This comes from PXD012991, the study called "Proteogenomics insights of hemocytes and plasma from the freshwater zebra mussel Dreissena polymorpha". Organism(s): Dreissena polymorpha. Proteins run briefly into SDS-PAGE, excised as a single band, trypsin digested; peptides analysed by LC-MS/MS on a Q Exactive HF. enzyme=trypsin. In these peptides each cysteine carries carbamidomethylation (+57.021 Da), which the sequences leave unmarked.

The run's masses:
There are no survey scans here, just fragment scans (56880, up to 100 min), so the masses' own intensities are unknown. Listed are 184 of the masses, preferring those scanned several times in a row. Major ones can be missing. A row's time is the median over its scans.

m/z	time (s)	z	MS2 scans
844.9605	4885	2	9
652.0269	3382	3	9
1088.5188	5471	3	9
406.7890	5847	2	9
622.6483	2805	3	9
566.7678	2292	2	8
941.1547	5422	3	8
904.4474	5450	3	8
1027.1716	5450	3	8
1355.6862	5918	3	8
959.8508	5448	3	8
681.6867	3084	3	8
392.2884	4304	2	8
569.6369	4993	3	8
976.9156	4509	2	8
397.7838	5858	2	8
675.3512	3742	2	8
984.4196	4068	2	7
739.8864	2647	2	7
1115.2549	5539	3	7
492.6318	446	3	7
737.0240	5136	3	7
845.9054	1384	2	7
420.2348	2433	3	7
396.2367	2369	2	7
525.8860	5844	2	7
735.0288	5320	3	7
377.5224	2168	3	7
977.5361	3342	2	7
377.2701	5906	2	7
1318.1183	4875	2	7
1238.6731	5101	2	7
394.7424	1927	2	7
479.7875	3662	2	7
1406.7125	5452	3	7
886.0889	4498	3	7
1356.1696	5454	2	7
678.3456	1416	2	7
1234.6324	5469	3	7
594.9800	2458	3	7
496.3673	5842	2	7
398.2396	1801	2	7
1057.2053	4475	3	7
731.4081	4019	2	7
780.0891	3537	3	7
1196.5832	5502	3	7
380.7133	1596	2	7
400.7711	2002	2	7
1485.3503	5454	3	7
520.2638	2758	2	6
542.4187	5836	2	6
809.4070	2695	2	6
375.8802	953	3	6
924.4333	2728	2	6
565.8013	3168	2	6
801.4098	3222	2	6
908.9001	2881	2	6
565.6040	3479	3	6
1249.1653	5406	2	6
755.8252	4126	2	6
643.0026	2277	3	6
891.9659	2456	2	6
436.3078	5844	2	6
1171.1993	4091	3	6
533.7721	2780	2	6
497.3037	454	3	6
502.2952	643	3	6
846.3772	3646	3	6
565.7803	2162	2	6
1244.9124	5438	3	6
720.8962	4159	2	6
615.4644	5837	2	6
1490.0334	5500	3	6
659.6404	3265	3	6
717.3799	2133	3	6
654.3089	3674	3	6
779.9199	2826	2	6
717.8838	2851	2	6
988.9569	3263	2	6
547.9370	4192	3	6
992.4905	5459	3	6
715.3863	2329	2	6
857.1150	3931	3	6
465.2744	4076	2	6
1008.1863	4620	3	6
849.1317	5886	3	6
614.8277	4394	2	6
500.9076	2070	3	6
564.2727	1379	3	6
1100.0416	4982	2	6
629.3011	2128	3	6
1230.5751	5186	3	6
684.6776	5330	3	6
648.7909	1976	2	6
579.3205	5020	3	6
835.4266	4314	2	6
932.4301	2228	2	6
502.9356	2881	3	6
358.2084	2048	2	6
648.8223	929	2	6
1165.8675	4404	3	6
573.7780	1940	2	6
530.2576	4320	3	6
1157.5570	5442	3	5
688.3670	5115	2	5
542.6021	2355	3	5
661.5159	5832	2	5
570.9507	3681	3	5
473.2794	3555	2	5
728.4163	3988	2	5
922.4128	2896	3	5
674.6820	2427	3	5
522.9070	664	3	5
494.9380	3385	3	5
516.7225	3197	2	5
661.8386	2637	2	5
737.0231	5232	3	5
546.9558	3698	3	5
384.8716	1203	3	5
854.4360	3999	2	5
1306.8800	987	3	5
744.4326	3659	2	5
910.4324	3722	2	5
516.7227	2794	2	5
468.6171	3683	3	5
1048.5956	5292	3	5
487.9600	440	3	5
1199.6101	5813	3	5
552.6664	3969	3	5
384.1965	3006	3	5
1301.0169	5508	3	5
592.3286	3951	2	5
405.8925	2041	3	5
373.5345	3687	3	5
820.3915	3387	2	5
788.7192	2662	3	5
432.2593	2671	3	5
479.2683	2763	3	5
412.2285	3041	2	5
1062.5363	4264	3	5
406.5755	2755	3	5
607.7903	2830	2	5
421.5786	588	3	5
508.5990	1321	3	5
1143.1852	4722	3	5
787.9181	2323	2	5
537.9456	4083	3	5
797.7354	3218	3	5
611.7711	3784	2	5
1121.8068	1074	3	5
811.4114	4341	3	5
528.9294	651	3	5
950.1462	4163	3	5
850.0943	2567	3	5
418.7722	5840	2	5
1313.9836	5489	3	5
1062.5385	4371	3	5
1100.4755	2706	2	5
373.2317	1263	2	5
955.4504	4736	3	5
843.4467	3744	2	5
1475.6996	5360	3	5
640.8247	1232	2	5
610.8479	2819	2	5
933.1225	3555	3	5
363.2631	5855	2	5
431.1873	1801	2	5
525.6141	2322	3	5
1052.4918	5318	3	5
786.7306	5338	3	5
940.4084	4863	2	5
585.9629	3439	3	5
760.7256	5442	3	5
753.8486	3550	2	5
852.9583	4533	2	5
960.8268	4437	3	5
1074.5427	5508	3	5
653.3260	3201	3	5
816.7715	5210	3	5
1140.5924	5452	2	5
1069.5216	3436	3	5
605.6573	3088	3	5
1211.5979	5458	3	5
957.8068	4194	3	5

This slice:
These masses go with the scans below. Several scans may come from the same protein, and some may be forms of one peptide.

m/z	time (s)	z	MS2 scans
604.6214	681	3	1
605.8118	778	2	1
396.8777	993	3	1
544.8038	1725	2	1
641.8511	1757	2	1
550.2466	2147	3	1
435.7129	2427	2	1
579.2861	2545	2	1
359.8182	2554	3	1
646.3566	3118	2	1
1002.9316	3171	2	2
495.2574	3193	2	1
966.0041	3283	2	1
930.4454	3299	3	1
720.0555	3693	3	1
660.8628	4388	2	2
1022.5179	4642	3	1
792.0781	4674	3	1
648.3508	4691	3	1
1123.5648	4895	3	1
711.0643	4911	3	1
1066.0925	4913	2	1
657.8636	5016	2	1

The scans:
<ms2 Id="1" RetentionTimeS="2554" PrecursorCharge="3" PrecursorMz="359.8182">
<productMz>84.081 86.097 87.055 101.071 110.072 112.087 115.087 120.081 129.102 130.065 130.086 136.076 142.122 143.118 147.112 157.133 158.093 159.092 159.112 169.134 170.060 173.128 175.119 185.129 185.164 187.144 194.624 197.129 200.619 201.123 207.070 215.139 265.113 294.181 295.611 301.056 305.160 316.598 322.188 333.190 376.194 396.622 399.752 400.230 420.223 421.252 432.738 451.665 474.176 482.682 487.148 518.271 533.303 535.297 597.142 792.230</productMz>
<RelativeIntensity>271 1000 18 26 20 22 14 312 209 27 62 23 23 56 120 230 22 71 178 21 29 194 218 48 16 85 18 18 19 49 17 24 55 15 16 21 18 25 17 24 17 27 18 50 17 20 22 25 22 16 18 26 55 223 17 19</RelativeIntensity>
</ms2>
Peak labels: no assignments
Putative peptide: no confident match

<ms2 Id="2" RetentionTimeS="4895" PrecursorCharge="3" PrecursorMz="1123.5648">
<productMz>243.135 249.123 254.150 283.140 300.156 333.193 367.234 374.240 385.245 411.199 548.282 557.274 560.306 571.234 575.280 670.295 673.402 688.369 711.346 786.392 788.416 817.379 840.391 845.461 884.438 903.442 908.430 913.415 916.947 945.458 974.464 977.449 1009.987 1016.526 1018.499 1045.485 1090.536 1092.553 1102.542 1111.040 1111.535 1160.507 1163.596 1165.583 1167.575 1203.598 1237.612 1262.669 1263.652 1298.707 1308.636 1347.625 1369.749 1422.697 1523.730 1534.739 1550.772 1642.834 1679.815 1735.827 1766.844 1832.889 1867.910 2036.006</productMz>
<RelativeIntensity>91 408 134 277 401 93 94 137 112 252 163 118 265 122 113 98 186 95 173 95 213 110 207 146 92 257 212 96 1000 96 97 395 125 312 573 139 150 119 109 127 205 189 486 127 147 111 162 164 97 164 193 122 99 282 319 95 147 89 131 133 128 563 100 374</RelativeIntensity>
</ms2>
Peak labels: y2+ +WK (333.193), y4+ +TN (548.282), y5+ +Y (711.346), y6+ +E (840.391), y7+ +H (977.449), y8+ +I (1090.536), y9+ +F (1237.612), y10+ +A (1308.636), y12+ +SQ (1523.730), y14+ +GV (1679.815), y15+ +S (1766.844), y16+ +T (1867.910), y18+ +PA (2036.006), y18++ (1018.499), y20++ +GQ (1111.040), y21++ +L (1167.575), b2+ +TF (249.123), y18-NH3++ (1009.987), y26-H2O++ (1422.697), b6-H2O+ (575.280), b7-H2O+ (688.369), b9-H2O+ (945.458), int(GQP) (283.140), y20++ iso1 (1111.535)
Putative peptide: TFLSGSLQEALGQPATSGVSQAFIHEYTNWK isolated at M+1
Estimated probability: 98%
Other contenders: none close
Source protein: Carboxylic ester hydrolase (DPMN_055326, A0A9D4HTY9)

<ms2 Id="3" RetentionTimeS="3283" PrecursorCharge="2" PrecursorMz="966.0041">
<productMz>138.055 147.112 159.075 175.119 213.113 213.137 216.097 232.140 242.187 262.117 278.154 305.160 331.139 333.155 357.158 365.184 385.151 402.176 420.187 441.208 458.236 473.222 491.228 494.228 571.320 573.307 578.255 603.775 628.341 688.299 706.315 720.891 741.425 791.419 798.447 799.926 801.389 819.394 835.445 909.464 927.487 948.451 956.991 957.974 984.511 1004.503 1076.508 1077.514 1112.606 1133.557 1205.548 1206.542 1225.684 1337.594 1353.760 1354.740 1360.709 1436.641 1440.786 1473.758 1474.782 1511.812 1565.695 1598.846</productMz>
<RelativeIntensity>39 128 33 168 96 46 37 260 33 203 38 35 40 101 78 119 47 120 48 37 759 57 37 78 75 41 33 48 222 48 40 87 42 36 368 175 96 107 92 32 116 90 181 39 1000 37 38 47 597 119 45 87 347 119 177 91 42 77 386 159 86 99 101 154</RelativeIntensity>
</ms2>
Peak labels: y1+ +R (175.119), y2+ +G (232.140), y4+ +PE (458.236), y5+ +L (571.320), y6+ +G (628.341), y7+ +L (741.425), y8+ +G (798.447), y9+ +E (927.487), y10+ +G (984.511), y11+ +K (1112.606), y12+ +L (1225.684), y13+ +Q (1353.760), y14+ +S (1440.786), y14++ (720.891), y15+ +A (1511.812), y16+ +S (1598.846), y16++ (799.926), y17++ +A (835.445), b3+ +GGF (262.117), b4+ +A (333.155), b5+ +S (420.187), b6+ +A (491.228), b7+ +S (578.255), b8+ +Q (706.315), b9+ +L (819.394), b11+ +KG (1004.503), b12+ +E (1133.557), b16+ (1473.758), y4-NH3+ (441.208), y16-NH3++ (791.419), b5-H2O+ (402.176), b8-H2O+ (688.299), b9-H2O+ (801.389), a4+ (305.160), precursor-H2O++ (956.991), int(AS) (159.075), int(SQ) (216.097), int(LK) (242.187)
Putative peptide: GGFASASQLKGEGLGLPEGR
Estimated probability: 99%
Other contenders: none close
Source protein: Myosin motor domain-containing protein (DPMN_000729, A0A9D4MHX9)

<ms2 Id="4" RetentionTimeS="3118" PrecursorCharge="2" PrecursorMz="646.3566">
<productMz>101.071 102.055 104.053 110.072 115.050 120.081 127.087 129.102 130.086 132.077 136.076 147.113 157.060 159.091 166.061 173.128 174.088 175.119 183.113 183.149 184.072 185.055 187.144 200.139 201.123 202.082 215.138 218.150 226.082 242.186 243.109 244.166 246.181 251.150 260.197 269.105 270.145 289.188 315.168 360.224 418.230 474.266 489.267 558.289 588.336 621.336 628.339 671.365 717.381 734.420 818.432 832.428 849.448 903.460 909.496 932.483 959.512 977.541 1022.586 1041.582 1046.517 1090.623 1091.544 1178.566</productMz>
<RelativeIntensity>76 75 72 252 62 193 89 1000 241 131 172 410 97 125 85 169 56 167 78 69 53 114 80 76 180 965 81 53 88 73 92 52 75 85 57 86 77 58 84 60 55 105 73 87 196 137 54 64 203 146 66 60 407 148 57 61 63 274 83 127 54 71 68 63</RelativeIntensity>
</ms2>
Peak labels: y1+ +K (147.113), y2+ +V (246.181), y3+ +N (360.224), y4+ +N (474.266), y5+ +F (621.336), y6+ +L (734.420), y7+ +D (849.448), y8+ +K (977.541), y9+ +I (1090.623), b2+ +SN (202.082), b3+ +I (315.168), b5+ +KD (558.289), b6+ +L (671.365), b7+ +F (818.432), b8+ +N (932.483), b9+ +N (1046.517), y1-H2O+ (129.102), y1-NH3+ (130.086), y7-NH3+ (832.428), b2-H2O+ (184.072), b2-NH3+ (185.055), a2+ (174.088), int(IK) (242.186), imm F (120.081)
Putative peptide: SNIKDLFNNVK
Estimated probability: 99%
Other contenders: none close
Source protein: Myosin motor domain-containing protein (DPMN_000729, A0A9D4MHX9)
Likely interfering peptide: LSSTWEGIEAAK, charge 2, m/z 646.33; its peaks: b2+ (201.123), y2+ (218.150), y3+ (289.188), y4+ (418.230), y6+ (588.336), y7+ (717.381), y8+ (903.460), y10+ (1091.544), y11+ (1178.566)

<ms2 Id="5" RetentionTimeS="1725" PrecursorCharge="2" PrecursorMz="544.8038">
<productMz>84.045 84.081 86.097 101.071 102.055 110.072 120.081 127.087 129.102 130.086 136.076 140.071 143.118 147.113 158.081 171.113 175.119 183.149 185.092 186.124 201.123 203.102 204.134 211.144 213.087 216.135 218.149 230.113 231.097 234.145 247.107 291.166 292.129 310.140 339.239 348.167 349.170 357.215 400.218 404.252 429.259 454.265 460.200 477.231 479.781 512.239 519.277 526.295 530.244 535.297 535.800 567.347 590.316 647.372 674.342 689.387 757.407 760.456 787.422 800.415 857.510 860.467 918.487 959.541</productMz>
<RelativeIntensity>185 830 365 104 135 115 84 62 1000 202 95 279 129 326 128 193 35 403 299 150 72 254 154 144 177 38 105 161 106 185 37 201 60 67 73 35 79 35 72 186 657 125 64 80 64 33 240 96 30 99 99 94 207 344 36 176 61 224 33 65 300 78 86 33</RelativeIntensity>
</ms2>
Peak labels: y1+ +K (147.113), y2+ +S (234.145), y3+ +D (349.170), y4+ +Q (477.231), y5+ +L (590.316), y6+ +V (689.387), y8+ +TQ (918.487), b2+ +VA (171.113), b4+ +TQ (400.218), y1-H2O+ (129.102), y1-NH3+ (130.086), y2-H2O+ (216.135), y4-NH3+ (460.200), y7-NH3+ (800.415), a2+ (143.118), precursor-H2O++ (535.800), imm Q-NH3 (84.045), imm K-NH3 (84.081), imm L/I (86.097), imm Q (101.071)
Putative peptide: VATQVLQDSK
Estimated probability: 98%
Other contenders: none close
Source protein: Myosin motor domain-containing protein (DPMN_000729, A0A9D4MHX9)
Likely interfering peptide: ETPLKDISGK, charge 2, m/z 544.30; its peaks: y2+ (204.134), b2+ (231.097), y3+ (291.166), y4+ (404.252), y5+ (519.277), y6+ (647.372), y7+ (760.456), y8+ (857.510)

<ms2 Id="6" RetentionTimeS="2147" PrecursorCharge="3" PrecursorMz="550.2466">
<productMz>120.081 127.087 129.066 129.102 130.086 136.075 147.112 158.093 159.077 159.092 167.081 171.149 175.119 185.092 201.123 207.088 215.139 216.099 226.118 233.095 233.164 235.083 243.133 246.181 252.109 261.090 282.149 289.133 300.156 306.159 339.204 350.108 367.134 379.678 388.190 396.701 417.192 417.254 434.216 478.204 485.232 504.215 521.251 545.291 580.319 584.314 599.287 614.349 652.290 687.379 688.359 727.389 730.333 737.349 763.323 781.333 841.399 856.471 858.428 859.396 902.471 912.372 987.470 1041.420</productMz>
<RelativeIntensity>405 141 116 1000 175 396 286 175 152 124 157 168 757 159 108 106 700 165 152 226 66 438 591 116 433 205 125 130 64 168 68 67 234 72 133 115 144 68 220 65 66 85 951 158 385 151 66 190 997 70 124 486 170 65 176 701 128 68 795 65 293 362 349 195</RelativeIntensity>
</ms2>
Peak labels: y1+ +R (175.119), y2+ +M (306.159), y3+ +Q (434.216), y4+ +S (521.251), y5+ +M (652.290), y6+ +E (781.333), y7+ +M (912.372), y8+ +E (1041.420), b2+ +NH (252.109), b3+ +D (367.134), y1-NH3+ (158.093), y2-NH3+ (289.133), y3-NH3+ (417.192), y6-H2O+ (763.323), b2-NH3+ (235.083), b3-NH3+ (350.108), b4-NH3+ (478.204)
Putative peptide: NHDKLEMEMSQMR
Estimated probability: 99%
Other contenders: none close
Source protein: Myosin motor domain-containing protein (DPMN_000729, A0A9D4MHX9)

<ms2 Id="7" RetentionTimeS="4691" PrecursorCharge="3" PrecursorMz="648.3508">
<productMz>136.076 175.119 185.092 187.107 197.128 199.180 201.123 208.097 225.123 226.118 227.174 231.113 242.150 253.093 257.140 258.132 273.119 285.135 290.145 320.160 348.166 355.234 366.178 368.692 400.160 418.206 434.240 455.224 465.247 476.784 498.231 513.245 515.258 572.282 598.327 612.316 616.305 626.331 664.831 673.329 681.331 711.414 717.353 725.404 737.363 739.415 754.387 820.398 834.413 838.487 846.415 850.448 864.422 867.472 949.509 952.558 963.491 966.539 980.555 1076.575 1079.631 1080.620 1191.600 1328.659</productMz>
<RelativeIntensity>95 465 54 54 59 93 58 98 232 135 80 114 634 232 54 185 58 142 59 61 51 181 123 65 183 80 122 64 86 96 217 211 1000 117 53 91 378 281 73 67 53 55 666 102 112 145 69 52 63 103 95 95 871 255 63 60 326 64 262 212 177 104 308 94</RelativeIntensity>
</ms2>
Peak labels: y1+ +R (175.119), y2+ +D (290.145), y3+ +Q (418.206), y4+ +P (515.258), y4++ (258.132), y5+ +T (616.305), y6+ +T (717.353), y7+ +F (864.422), y8+ +V (963.491), y9+ +L (1076.575), y10+ +D (1191.600), y11+ +H (1328.659), y11++ (664.831), b2+ +LQ (242.150), b3+ +L (355.234), b7+ (867.472), b7++ (434.240), b8+ +L (980.555), b9+ +V (1079.631), y2-NH3+ (273.119), y4-NH3+ (498.231), y7-H2O+ (846.415), b2-NH3+ (225.123), b7-NH3+ (850.448), a8+ (952.558), int(LL-CO) (199.180), int(PQ) (226.118), int(LL) (227.174), int(HD) (253.093), int(FH-CO) (257.140), int(FH) (285.135), int(HDL) (366.178), int(FHD) (400.160), int(HDLV) (465.247), int(LFHD) (513.245)
Putative peptide: LQLLFHDLVFTTPQDR
Estimated probability: 99%
Other contenders: none close
Source protein: Myosin motor domain-containing protein (DPMN_000729, A0A9D4MHX9)

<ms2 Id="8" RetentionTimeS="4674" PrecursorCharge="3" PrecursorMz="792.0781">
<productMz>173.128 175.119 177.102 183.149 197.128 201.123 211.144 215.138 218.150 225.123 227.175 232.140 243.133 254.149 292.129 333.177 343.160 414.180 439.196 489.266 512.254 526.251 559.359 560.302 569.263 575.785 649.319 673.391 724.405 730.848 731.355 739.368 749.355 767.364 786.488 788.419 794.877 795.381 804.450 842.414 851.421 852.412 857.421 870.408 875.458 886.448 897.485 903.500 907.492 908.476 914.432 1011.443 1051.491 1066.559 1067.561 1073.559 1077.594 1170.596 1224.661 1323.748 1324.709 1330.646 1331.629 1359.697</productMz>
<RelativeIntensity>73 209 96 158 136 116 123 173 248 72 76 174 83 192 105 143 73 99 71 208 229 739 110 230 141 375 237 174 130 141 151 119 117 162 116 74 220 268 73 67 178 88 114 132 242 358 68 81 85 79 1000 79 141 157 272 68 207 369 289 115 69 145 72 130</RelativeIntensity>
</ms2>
Peak labels: y2+ +AK (218.150), y3+ +D (333.177), y5+ +GV (489.266), y6+ +A (560.302), y7+ +L (673.391), y10+ +YQL (1077.594), y11+ +F (1224.661), y12+ +V (1323.748), b5+ (569.263), b7+ +PT (767.364), b8+ +F (914.432), b9+ +H (1051.491), b9++ (526.251), b10++ +V (575.785), b11++ +F (649.319), b12++ +Y (730.848), b13++ +Q (794.877), b14++ +L (851.421), y2-NH3+ (201.123), b7-H2O+ (749.355), b14-H2O++ (842.414), a7+ (739.368), int(LL) (227.175), int(YQ) (292.129), int(AGVD) (343.160), int(FYQ) (439.196), b12++ iso1 (731.355), b13++ iso1 (795.381)
Putative peptide: RPEGEPTFHVFYQLLAGVDAK
Estimated probability: 99%
Other contenders: none close
Source protein: Myosin motor domain-containing protein (DPMN_000729, A0A9D4MHX9)

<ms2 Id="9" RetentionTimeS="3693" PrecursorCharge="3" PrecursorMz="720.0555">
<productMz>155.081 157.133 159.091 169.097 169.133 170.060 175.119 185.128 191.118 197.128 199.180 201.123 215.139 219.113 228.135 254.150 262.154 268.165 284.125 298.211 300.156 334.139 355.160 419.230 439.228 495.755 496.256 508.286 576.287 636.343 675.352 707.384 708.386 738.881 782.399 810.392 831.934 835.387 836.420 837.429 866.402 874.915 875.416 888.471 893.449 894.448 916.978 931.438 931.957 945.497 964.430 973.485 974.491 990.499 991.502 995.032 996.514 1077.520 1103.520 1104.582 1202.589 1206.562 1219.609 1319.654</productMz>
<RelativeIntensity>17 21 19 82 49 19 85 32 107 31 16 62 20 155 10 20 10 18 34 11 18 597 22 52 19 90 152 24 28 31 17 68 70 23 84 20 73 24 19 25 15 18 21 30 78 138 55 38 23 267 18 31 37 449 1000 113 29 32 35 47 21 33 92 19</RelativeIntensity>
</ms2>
Peak labels: y1+ +R (175.119), y11+ (1219.609), y14++ +GSI (738.881), y15++ +S (782.399), y16++ +V (831.934), y17++ +L (888.471), y18++ +G (916.978), y19++ +G (945.497), y20++ +V (995.032), b2+ +AP (169.097), b3+ +V (268.165), y10-NH3+ (1103.520), y11-NH3+ (1202.589)
Putative peptide: APVGGLVSGSIVGMEGSNTLRR isolated at M+1
Estimated probability: 90%
Other contenders: none close
Source protein: Myosin motor domain-containing protein (DPMN_000729, A0A9D4MHX9)

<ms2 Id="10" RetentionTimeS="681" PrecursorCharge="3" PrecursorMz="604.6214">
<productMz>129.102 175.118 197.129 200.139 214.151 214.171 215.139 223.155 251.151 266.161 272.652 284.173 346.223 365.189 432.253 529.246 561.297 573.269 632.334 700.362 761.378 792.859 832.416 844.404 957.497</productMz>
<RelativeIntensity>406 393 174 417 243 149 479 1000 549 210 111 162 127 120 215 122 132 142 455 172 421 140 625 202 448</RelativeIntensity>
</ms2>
Peak labels: y1+ +R (175.118), y3+ +KE (432.253), y4+ +E (561.297), y5+ +A (632.334), y6+ +E (761.378), y7+ +A (832.416), y13++ (792.859), b3+ +NLH (365.189), a2+ (200.139)
Putative peptide: NLHKDNEEAEAEKER
Estimated probability: 99%
Other contenders: none close
Source protein: RNA-binding protein 25 (DPMN_088701, A0A9D4KV12)

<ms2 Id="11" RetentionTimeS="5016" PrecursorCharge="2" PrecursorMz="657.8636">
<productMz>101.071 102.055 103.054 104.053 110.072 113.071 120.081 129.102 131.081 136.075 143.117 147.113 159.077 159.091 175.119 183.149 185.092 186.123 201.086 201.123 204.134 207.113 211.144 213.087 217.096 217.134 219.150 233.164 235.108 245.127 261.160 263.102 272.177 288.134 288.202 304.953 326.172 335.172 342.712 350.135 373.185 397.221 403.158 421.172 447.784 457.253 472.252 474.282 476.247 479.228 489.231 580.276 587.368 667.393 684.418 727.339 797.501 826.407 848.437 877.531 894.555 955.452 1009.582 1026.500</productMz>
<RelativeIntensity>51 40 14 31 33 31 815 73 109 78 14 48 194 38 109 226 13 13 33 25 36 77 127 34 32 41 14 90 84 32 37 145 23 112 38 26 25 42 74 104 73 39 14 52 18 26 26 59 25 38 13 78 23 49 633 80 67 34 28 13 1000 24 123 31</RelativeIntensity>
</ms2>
Peak labels: y1+ +R (175.119), y2+ +L (288.202), y3+ +W (474.282), y4+ +L (587.368), y5+ +P (684.418), y5++ (342.712), y6+ +L (797.501), y7+ +P (894.555), y7++ (447.784), y8+ +D (1009.582), b2+ +AS (159.077), b4+ +FD (421.172), y3-NH3+ (457.253), y5-NH3+ (667.393), y7-NH3+ (877.531), b3-H2O+ (288.134), b4-H2O+ (403.158), a2+ (131.081), int(PL-CO) (183.149), int(DP-CO) (185.092), int(SF-CO) (207.113), int(PL) (211.144), int(DP) (213.087), int(SF-H2O) (217.096), int(SF) (235.108), int(FD) (263.102), int(DPL) (326.172), int(SFD) (350.135), int(PLW) (397.221), imm F (120.081), imm W (159.091)
Putative peptide: ASFDPLPLWLR
Estimated probability: 99%
Other contenders: none close
Source protein: Carboxylic ester hydrolase (DPMN_055326, A0A9D4HTY9)
Likely interfering peptide: FLSQPFQVAEVFTGSMGK, charge 3, m/z 658.33; its peaks: y1+ (147.113), y2+ (204.134), b2+ (261.160), y3+ (335.172), b4+ (476.247), y5+ (479.228), y6+ (580.276), y7+ (727.339), y8+ (826.407), y9+ (955.452)

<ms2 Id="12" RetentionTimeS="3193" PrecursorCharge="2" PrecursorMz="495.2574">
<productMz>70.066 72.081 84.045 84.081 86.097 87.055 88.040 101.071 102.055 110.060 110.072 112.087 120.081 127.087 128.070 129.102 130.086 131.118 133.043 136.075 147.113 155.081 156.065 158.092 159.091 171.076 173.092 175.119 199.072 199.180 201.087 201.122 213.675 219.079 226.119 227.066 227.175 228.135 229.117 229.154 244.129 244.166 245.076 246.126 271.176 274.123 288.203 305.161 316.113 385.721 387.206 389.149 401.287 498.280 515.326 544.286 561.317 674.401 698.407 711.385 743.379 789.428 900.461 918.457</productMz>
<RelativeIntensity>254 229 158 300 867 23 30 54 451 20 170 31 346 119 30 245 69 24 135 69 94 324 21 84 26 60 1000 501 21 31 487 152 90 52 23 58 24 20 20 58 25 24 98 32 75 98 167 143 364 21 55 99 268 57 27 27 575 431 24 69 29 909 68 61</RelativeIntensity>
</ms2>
Peak labels: y1+ +R (175.119), y2+ +L (288.203), y3+ +L (401.287), y4+ +C (561.317), y5+ +L (674.401), y6+ +D (789.428), b2+ +AE (201.087), b3+ +D (316.113), y1-NH3+ (158.092), y2-NH3+ (271.176), y4-NH3+ (544.286), y7-H2O+ (900.461), a2+ (173.092), int(LL-CO) (199.180), int(DL-CO) (201.122), int(ED-H2O) (227.066), int(LL) (227.175), int(DL) (229.117), int(ED) (245.076), int(LC-CO) (246.126), int(LC) (274.123), int(LCL) (387.206), int(DLC) (389.149), imm E-H2O (84.045), imm L/I (86.097), imm D (88.040), imm E (102.055), imm R-NH3 (112.087), imm C(cam) (133.043)
Putative peptide: AEDLCLLR
Estimated probability: 99%
Other contenders: none close
Source protein: Myosin motor domain-containing protein (DPMN_000729, A0A9D4MHX9)

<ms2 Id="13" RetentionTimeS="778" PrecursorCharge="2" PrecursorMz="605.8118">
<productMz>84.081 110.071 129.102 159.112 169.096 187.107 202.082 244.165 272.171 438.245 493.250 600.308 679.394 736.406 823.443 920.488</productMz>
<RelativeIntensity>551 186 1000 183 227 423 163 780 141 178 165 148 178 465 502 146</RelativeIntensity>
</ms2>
Peak labels: y2+ +PK (244.165), y4+ +GH (438.245), y7+ +GAL (679.394), y8+ +G (736.406), y9+ +S (823.443), b2+ +VS (187.107), y1-H2O+ (129.102), b2-H2O+ (169.096), a2+ (159.112), int(SN) (202.082), imm K-NH3 (84.081), imm H (110.071)
Putative peptide: VSSNSGGALGHPK
Estimated probability: 99%
Other contenders: none close
Source protein: Zinc finger CHCC-type domain-containing protein (DPMN_035591, A0A9D4M7U7)

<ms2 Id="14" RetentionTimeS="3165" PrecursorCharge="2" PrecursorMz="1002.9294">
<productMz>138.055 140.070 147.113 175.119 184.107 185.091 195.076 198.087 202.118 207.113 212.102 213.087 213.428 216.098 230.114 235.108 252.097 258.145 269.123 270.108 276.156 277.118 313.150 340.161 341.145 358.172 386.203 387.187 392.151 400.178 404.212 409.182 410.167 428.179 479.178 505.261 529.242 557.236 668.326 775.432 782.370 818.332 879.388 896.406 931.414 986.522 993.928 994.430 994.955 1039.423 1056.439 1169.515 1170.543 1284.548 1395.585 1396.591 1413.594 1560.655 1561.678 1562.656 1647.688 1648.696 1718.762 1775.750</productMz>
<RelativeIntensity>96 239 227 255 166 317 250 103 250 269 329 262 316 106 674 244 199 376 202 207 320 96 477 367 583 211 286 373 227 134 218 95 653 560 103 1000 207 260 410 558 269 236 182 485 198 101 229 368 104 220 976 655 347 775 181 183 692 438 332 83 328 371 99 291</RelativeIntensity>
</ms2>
Peak labels: y1+ +K (147.113), y2+ +E (276.156), y3+ +Q (404.212), y4+ +T (505.261), y5+ +Y (668.326), y6+ +N (782.370), y7+ +N (896.406), y8+ +C (1056.439), y9+ +L (1169.515), y10+ +D (1284.548), y11+ +E (1413.594), y12+ +F (1560.655), y13+ +S (1647.688), y15+ +GA (1775.750), b2+ +QT (230.114), b4+ +GA (358.172), y2-H2O+ (258.145), y3-H2O+ (386.203), y3-NH3+ (387.187), y7-NH3+ (879.388), y8-NH3+ (1039.423), y11-H2O+ (1395.585), b2-H2O+ (212.102), b2-NH3+ (213.087), b3-H2O+ (269.123), b3-NH3+ (270.108), b4-H2O+ (340.161), b4-NH3+ (341.145), b5-NH3+ (428.179), b8-H2O+ (818.332), b9-H2O+ (931.414), a2+ (202.118), precursor-H2O++ (993.928), precursor-NH3++ (994.430), int(GAS-H2O) (198.087), int(SF-CO) (207.113), int(GAS) (216.098), int(SF) (235.108), int(FE) (277.118), int(SFED) (479.178), y11-H2O+ iso1 (1396.591), y13+ iso1 (1648.696)
Putative peptide: QTGASFEDLCNNYTQEK
Estimated probability: 99%
Other contenders: none close
Source protein: Myosin motor domain-containing protein (DPMN_000729, A0A9D4MHX9)

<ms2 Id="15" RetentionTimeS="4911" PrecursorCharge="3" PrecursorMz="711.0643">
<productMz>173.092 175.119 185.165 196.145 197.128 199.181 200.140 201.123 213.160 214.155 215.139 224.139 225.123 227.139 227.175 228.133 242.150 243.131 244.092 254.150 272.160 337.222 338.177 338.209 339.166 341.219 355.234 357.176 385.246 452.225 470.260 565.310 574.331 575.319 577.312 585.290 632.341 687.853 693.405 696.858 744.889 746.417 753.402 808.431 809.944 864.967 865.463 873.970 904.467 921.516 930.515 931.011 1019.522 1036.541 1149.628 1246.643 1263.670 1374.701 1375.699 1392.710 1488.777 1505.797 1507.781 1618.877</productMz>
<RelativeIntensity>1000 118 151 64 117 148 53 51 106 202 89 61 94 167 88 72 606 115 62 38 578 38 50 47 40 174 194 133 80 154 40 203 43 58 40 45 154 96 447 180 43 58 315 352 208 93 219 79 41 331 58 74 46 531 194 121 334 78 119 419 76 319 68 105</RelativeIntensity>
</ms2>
Peak labels: y1+ +R (175.119), y3+ +NY (452.225), y4+ +L (565.310), y5+ +K (693.405), y6+ +D (808.431), y7+ +I (921.516), y8+ +D (1036.541), y9+ +L (1149.628), y9++ (575.319), y10+ +N (1263.670), y10++ (632.341), y11+ +E (1392.710), y11++ (696.858), y12+ +I (1505.797), y12++ (753.402), y13+ +I (1618.877), y13++ (809.944), y14++ +Q (873.970), y15++ +L (930.515), b2+ +TA (173.092), b3+ +V (272.160), b4+ +L (385.246), y8-NH3+ (1019.522), y10-NH3+ (1246.643), y11-H2O+ (1374.701), y11-H2O++ (687.853), y12-NH3+ (1488.777), y12-NH3++ (744.889), y14-H2O++ (864.967), y14-NH3++ (865.463), b3-H2O+ (254.150), int(VL-CO) (185.165), int(II-CO) (199.181), int(NL-CO) (200.140), int(VL) (213.160), int(LQ-CO) (214.155), int(II) (227.175), int(NL) (228.133), int(LQ) (242.150), int(EN) (244.092), int(IEN-H2O) (339.166), int(VLQ) (341.219), int(LQI) (355.234), int(IEN) (357.176), int(IIEN) (470.260), y15++ iso1 (931.011), y11-H2O+ iso1 (1375.699)
Putative peptide: TAVLQIIENLDIDKLNYR
Estimated probability: 99%
Other contenders: none close
Source protein: Myosin motor domain-containing protein (DPMN_000729, A0A9D4MHX9)

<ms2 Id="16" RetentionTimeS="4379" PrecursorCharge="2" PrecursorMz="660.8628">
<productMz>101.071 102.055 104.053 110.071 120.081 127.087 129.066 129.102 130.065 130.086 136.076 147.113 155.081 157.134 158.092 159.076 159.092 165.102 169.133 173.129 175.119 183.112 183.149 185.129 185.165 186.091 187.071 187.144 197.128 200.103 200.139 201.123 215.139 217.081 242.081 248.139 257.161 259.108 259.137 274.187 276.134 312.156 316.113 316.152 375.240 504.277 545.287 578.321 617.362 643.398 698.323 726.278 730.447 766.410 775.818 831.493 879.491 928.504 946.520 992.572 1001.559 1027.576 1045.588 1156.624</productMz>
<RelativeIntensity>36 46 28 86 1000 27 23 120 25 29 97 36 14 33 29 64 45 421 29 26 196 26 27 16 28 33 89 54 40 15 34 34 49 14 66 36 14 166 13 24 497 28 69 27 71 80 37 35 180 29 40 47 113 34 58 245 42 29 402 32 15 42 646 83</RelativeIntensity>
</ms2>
Peak labels: y1+ +R (175.119), y2+ +V (274.187), y4+ +ET (504.277), y5+ +I (617.362), y6+ +I (730.447), y7+ +T (831.493), y8+ +D (946.520), y9+ +V (1045.588), b2+ +FQ (276.134), y1-NH3+ (158.092), y2-NH3+ (257.161), y8-H2O+ (928.504), y9-H2O+ (1027.576), y10-NH3+ (1156.624), y10-H2O++ (578.321), b2-NH3+ (259.108), a2+ (248.139), int(TV-CO) (173.129), int(TV-H2O) (183.112), int(TI-CO) (187.144), int(TI-H2O) (197.128), int(TV) (201.123), int(TI) (215.139), int(DT) (217.081), int(VDT) (316.152), imm Q (101.071), imm E (102.055), imm F (120.081)
Putative peptide: FQVDTIIETVR
Estimated probability: 99%
Other contenders: none close
Source protein: Myosin motor domain-containing protein (DPMN_000729, A0A9D4MHX9)

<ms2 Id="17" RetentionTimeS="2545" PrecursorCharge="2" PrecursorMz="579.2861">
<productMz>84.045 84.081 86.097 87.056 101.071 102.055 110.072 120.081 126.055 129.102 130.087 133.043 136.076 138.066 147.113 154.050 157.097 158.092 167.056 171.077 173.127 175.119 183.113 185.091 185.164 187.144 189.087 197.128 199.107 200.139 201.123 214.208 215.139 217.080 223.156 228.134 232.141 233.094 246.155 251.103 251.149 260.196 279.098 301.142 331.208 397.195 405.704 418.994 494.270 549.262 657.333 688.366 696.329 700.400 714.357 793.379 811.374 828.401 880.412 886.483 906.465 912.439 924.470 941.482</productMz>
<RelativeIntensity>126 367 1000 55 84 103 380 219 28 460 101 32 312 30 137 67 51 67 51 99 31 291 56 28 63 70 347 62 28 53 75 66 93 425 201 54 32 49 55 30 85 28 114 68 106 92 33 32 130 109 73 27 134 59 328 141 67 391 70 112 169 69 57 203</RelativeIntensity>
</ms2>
Peak labels: y1+ +R (175.119), y3+ +GV (331.208), y4+ +Y (494.270), y5+ +Y (657.333), y6+ +G (714.357), y7+ +N (828.401), y8+ +L (941.482), b2+ +SE (217.080), y1-NH3+ (158.092), y7-NH3+ (811.374), y8-NH3+ (924.470), a2+ (189.087), int(GV-CO) (129.102), int(GV) (157.097), int(LN-CO) (200.139), int(LN) (228.134), imm E-H2O (84.045), imm L/I (86.097), imm N (87.056), imm E (102.055), imm Y (136.076)
Putative peptide: SELNGYYGVR
Estimated probability: 90%
Other contenders: none close
Source protein: Ig-like domain-containing protein (DPMN_069612, A0A9D3Z4N6)

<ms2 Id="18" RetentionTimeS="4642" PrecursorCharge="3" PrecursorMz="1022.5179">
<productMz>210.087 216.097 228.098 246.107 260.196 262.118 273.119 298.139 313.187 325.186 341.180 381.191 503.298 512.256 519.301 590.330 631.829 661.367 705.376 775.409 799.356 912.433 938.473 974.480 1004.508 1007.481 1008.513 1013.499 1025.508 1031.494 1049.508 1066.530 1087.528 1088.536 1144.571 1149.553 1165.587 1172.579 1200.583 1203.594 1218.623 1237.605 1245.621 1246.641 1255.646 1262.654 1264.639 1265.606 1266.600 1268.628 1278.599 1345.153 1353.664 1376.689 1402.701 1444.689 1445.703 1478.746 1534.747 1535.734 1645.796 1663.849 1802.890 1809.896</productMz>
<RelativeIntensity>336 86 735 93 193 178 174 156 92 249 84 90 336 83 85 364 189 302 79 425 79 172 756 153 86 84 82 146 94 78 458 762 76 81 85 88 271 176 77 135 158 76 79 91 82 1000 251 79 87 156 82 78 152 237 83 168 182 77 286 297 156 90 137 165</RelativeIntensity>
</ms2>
Peak labels: y2+ +LK (260.196), y4+ +GW (503.298), y5+ +S (590.330), y6+ +A (661.367), y7+ +N (775.409), y8+ +Y (938.473), y9+ +Q (1066.530), y10+ +V (1165.587), y11+ +P (1262.654), y11++ (631.829), y12+ +N (1376.689), y14+ +GT (1534.747), y16+ +FQ (1809.896), y19++ +LNH (1087.528), y24++ (1353.664), b3+ +ASS (246.107), b12+ (1255.646), b13+ +F (1402.701), b17+ (1802.890), y9-NH3+ (1049.508), y11-NH3+ (1245.621), y15-NH3+ (1645.796), y24-NH3++ (1345.153), b3-H2O+ (228.098), b4-H2O+ (341.180), int(NT) (216.097), int(GNT) (273.119), int(PVQ) (325.186)
Putative peptide: ASSLGNTFILNHFQGTNPVQYNASGWLK isolated at M+1
Estimated probability: 95%
Other contenders: none close
Source protein: Myosin motor domain-containing protein (DPMN_000729, A0A9D4MHX9)

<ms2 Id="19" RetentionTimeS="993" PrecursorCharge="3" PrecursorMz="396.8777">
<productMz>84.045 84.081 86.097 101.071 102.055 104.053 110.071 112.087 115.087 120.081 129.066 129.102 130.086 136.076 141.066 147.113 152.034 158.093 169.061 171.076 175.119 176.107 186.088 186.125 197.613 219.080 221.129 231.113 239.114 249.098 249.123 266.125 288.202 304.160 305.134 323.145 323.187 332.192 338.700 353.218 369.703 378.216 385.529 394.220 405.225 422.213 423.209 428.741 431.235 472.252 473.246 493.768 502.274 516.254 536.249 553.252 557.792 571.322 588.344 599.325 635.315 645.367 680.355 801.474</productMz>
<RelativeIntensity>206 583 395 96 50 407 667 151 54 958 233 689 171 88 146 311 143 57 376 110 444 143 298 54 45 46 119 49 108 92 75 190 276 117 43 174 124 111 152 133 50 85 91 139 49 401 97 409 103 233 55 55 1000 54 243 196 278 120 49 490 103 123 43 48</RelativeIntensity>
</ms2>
Peak labels: y1+ +R (175.119), y4+ +GAQ (431.235), y5+ +A (502.274), y6+ +P (599.325), y7++ +R (378.216), y8++ +T (428.741), b2+ +GQ (186.088), y7-NH3++ (369.703), y10-NH3++ (557.792), b2-NH3+ (169.061), a2+ (158.093), int(FTR) (405.225), imm Q-NH3 (84.045), imm Q (101.071), imm R-NH3 (112.087), imm F (120.081)
Putative peptide: GQFTRPAGAQR
Estimated probability: 99%
Other contenders: none close
Source protein: Myosin motor domain-containing protein (DPMN_000729, A0A9D4MHX9)

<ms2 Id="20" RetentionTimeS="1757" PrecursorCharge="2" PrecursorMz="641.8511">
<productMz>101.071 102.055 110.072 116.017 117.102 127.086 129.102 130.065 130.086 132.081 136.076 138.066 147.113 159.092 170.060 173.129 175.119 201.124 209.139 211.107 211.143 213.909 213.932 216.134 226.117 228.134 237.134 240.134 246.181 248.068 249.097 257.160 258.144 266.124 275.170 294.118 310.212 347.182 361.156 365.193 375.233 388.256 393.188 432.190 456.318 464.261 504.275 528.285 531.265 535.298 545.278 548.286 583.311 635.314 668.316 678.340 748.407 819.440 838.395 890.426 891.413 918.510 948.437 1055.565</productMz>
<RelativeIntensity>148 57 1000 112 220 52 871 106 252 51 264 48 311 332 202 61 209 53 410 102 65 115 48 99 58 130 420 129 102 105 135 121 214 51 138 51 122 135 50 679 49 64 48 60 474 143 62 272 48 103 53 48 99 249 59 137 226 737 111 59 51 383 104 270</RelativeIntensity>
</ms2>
Peak labels: y1+ +K (147.113), y2+ +Q (275.170), y3+ +I (388.256), y4+ +C (548.286), y5+ +S (635.314), y6+ +I (748.407), y7+ +A (819.440), y8+ +V (918.510), y9+ +H (1055.565), y9++ (528.285), b2+ +VQ (228.134), b3+ +H (365.193), b4+ +V (464.261), b5+ +A (535.298), y1-H2O+ (129.102), y1-NH3+ (130.086), y2-H2O+ (257.160), y2-NH3+ (258.144), y4-NH3+ (531.265), y10-H2O++ (583.311), b2-NH3+ (211.107), b3-H2O+ (347.182), int(IS-CO) (173.129), int(IS) (201.124), int(HV-CO) (209.139), int(HV) (237.134), int(SC) (248.068), int(QH) (266.124), int(ISC) (361.156), int(AISC) (432.190), imm Q (101.071), imm H (110.072)
Putative peptide: VQHVAISCIQK
Estimated probability: 99%
Other contenders: none close
Source protein: Myosin motor domain-containing protein (DPMN_000729, A0A9D4MHX9)

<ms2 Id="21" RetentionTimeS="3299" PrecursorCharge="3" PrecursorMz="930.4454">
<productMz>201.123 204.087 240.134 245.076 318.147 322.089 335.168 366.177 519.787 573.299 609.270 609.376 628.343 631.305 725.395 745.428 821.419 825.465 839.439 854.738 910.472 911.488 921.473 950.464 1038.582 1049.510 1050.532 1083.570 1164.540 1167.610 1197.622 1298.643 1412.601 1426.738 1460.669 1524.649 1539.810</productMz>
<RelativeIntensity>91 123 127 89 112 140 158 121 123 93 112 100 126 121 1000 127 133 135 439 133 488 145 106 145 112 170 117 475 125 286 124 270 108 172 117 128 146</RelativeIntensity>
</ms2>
Peak labels: y5+ (628.343), y6+ +P (725.395), y7+ +N (839.439), y8+ +A (910.472), y9+ +K (1038.582), y9++ (519.787), y10+ +E (1167.610), b3+ +LDH (366.177), b6+ +GGE (609.270), b8+ +VL (821.419), b9+ +E (950.464), b10+ +V (1049.510), b11+ +D (1164.540), a2+ (201.123), int(DE) (245.076)
Putative peptide: LDHGGEVLEVDEDDVEKANPPQLDR
Estimated probability: 99%
Other contenders: none close
Source protein: Myosin motor domain-containing protein (DPMN_000729, A0A9D4MHX9)

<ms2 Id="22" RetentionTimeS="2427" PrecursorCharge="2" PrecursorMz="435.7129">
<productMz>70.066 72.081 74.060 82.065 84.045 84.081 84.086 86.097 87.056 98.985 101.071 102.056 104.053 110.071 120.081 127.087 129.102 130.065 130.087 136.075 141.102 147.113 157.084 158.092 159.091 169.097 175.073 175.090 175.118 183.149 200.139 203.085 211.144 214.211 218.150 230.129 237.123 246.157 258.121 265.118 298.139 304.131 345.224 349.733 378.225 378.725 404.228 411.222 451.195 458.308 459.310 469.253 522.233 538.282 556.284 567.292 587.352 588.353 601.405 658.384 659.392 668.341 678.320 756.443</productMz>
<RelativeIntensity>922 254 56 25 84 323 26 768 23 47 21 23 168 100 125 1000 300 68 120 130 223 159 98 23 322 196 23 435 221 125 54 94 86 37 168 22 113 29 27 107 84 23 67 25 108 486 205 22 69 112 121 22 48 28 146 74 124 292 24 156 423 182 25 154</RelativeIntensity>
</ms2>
Peak labels: y1+ +K (147.113), y2+ +A (218.150), y3+ +W (404.228), y4+ +Y (567.292), y5+ +T (668.341), b2+ +AM (203.085), b3+ +T (304.131), y1-H2O+ (129.102), y1-NH3+ (130.087), y2-H2O+ (200.139), a2+ (175.090), int(TYW) (451.195), int(TYWA) (522.233), imm T (74.060), imm K-NH3 (84.081), imm M (104.053), imm Y (136.075), imm W (159.091)
Putative peptide: AMTYWAK
Estimated probability: 99%
Other contenders: none close
Source protein: Myosin motor domain-containing protein (DPMN_000729, A0A9D4MHX9)

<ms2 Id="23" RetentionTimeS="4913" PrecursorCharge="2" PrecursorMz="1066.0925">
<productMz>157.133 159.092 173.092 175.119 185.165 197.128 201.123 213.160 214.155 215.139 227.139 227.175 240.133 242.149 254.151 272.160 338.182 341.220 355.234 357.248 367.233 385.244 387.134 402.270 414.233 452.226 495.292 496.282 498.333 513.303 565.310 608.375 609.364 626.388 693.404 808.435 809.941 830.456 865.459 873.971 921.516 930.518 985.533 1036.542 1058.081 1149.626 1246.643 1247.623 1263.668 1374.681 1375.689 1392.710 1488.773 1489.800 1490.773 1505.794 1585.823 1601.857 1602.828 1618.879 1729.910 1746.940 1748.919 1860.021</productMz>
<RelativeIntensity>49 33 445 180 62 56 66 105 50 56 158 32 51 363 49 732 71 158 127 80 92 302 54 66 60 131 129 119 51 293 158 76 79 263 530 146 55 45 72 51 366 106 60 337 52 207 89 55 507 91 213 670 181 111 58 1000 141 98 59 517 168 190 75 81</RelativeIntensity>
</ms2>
Same neutral mass as scan 15, at another charge and at about the same time. Shared peaks include scan 15's y9+, y10+, y11+, y12+, y13+, y13++, y14++ and y15++.
Peak labels: y1+ +R (175.119), y2+ +Y (338.182), y3+ +N (452.226), y4+ +L (565.310), y5+ +K (693.404), y6+ +D (808.435), y7+ +I (921.516), y8+ +D (1036.542), y9+ +L (1149.626), y10+ +N (1263.668), y11+ +E (1392.710), y12+ +I (1505.794), y13+ +I (1618.879), y13++ (809.941), y14+ +Q (1746.940), y14++ (873.971), y15+ +L (1860.021), y15++ (930.518), b2+ +TA (173.092), b3+ +V (272.160), b4+ +L (385.244), b5+ +Q (513.303), b6+ +I (626.388), y10-NH3+ (1246.643), y11-NH3+ (1375.689), y12-NH3+ (1488.773), y13-NH3+ (1601.857), y14-NH3+ (1729.910), y14-NH3++ (865.459), b3-H2O+ (254.151), b4-H2O+ (367.233), b5-H2O+ (495.292), b6-H2O+ (608.375), b6-NH3+ (609.364), a4+ (357.248), int(VL-CO) (185.165), int(VL) (213.160), int(LQ-CO) (214.155), int(II) (227.175), int(LQ) (242.149), int(VLQ) (341.220), int(LQI) (355.234)
Putative peptide: TAVLQIIENLDIDKLNYR
Estimated probability: 99%
Other contenders: none close
Source protein: Myosin motor domain-containing protein (DPMN_000729, A0A9D4MHX9)

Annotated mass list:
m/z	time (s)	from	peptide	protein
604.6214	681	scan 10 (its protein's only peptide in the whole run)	NLHKDNEEAEAEKER	RNA-binding protein 25 (A0A9D4KV12) (rests on one peptide)
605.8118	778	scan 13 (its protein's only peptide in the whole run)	VSSNSGGALGHPK	Zinc finger CHCC-type domain-containing protein (A0A9D4M7U7) (rests on one peptide)
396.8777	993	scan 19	GQFTRPAGAQR	Myosin motor domain-containing protein (A0A9D4MHX9)
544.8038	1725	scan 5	VATQVLQDSK	Myosin motor domain-containing protein (A0A9D4MHX9)
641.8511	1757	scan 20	VQHVAISCIQK	Myosin motor domain-containing protein (A0A9D4MHX9)
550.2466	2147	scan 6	NHDKLEMEMSQMR	Myosin motor domain-containing protein (A0A9D4MHX9)
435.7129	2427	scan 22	AMTYWAK	Myosin motor domain-containing protein (A0A9D4MHX9)
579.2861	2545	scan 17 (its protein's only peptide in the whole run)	SELNGYYGVR	Ig-like domain-containing protein (A0A9D3Z4N6) (rests on one peptide)
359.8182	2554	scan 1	not assigned	-
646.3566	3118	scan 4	SNIKDLFNNVK	Myosin motor domain-containing protein (A0A9D4MHX9)
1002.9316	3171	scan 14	QTGASFEDLCNNYTQEK	Myosin motor domain-containing protein (A0A9D4MHX9)
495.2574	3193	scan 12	AEDLCLLR	Myosin motor domain-containing protein (A0A9D4MHX9)
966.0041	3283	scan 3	GGFASASQLKGEGLGLPEGR	Myosin motor domain-containing protein (A0A9D4MHX9)
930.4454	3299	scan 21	LDHGGEVLEVDEDDVEKANPPQLDR	Myosin motor domain-containing protein (A0A9D4MHX9)
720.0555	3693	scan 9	APVGGLVSGSIVGMEGSNTLRR isolated at M+1	Myosin motor domain-containing protein (A0A9D4MHX9)
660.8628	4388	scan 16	FQVDTIIETVR	Myosin motor domain-containing protein (A0A9D4MHX9)
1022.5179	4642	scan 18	ASSLGNTFILNHFQGTNPVQYNASGWLK isolated at M+1	Myosin motor domain-containing protein (A0A9D4MHX9)
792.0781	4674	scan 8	RPEGEPTFHVFYQLLAGVDAK	Myosin motor domain-containing protein (A0A9D4MHX9)
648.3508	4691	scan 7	LQLLFHDLVFTTPQDR	Myosin motor domain-containing protein (A0A9D4MHX9)
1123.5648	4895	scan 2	TFLSGSLQEALGQPATSGVSQAFIHEYTNWK isolated at M+1	Carboxylic ester hydrolase (A0A9D4HTY9)
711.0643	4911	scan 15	TAVLQIIENLDIDKLNYR	Myosin motor domain-containing protein (A0A9D4MHX9)
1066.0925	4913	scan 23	TAVLQIIENLDIDKLNYR	Myosin motor domain-containing protein (A0A9D4MHX9)
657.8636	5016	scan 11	ASFDPLPLWLR	Carboxylic ester hydrolase (A0A9D4HTY9)

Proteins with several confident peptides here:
- Scans 2 and 11: 2 peptides of Carboxylic ester hydrolase (DPMN_055326, A0A9D4HTY9). These scans cover residues 380-410 and 462-472 of its 624 residues.
- Scans 3, 4, 5, 6, 7, 8, 9, 12, 14, 15, 16, 18, 19, 20, 21, 22 and 23: 16 peptides of Myosin motor domain-containing protein (DPMN_000729, A0A9D4MHX9). These scans cover residues 675-694, 699-731, 904-924, 953-959, 1000-1010, 1110-1142, 1230-1257, 1267-1276, 1278-1310, 1336-1346, 1439-1456, 1505-1515 and 1631-1643 of its 2023 residues.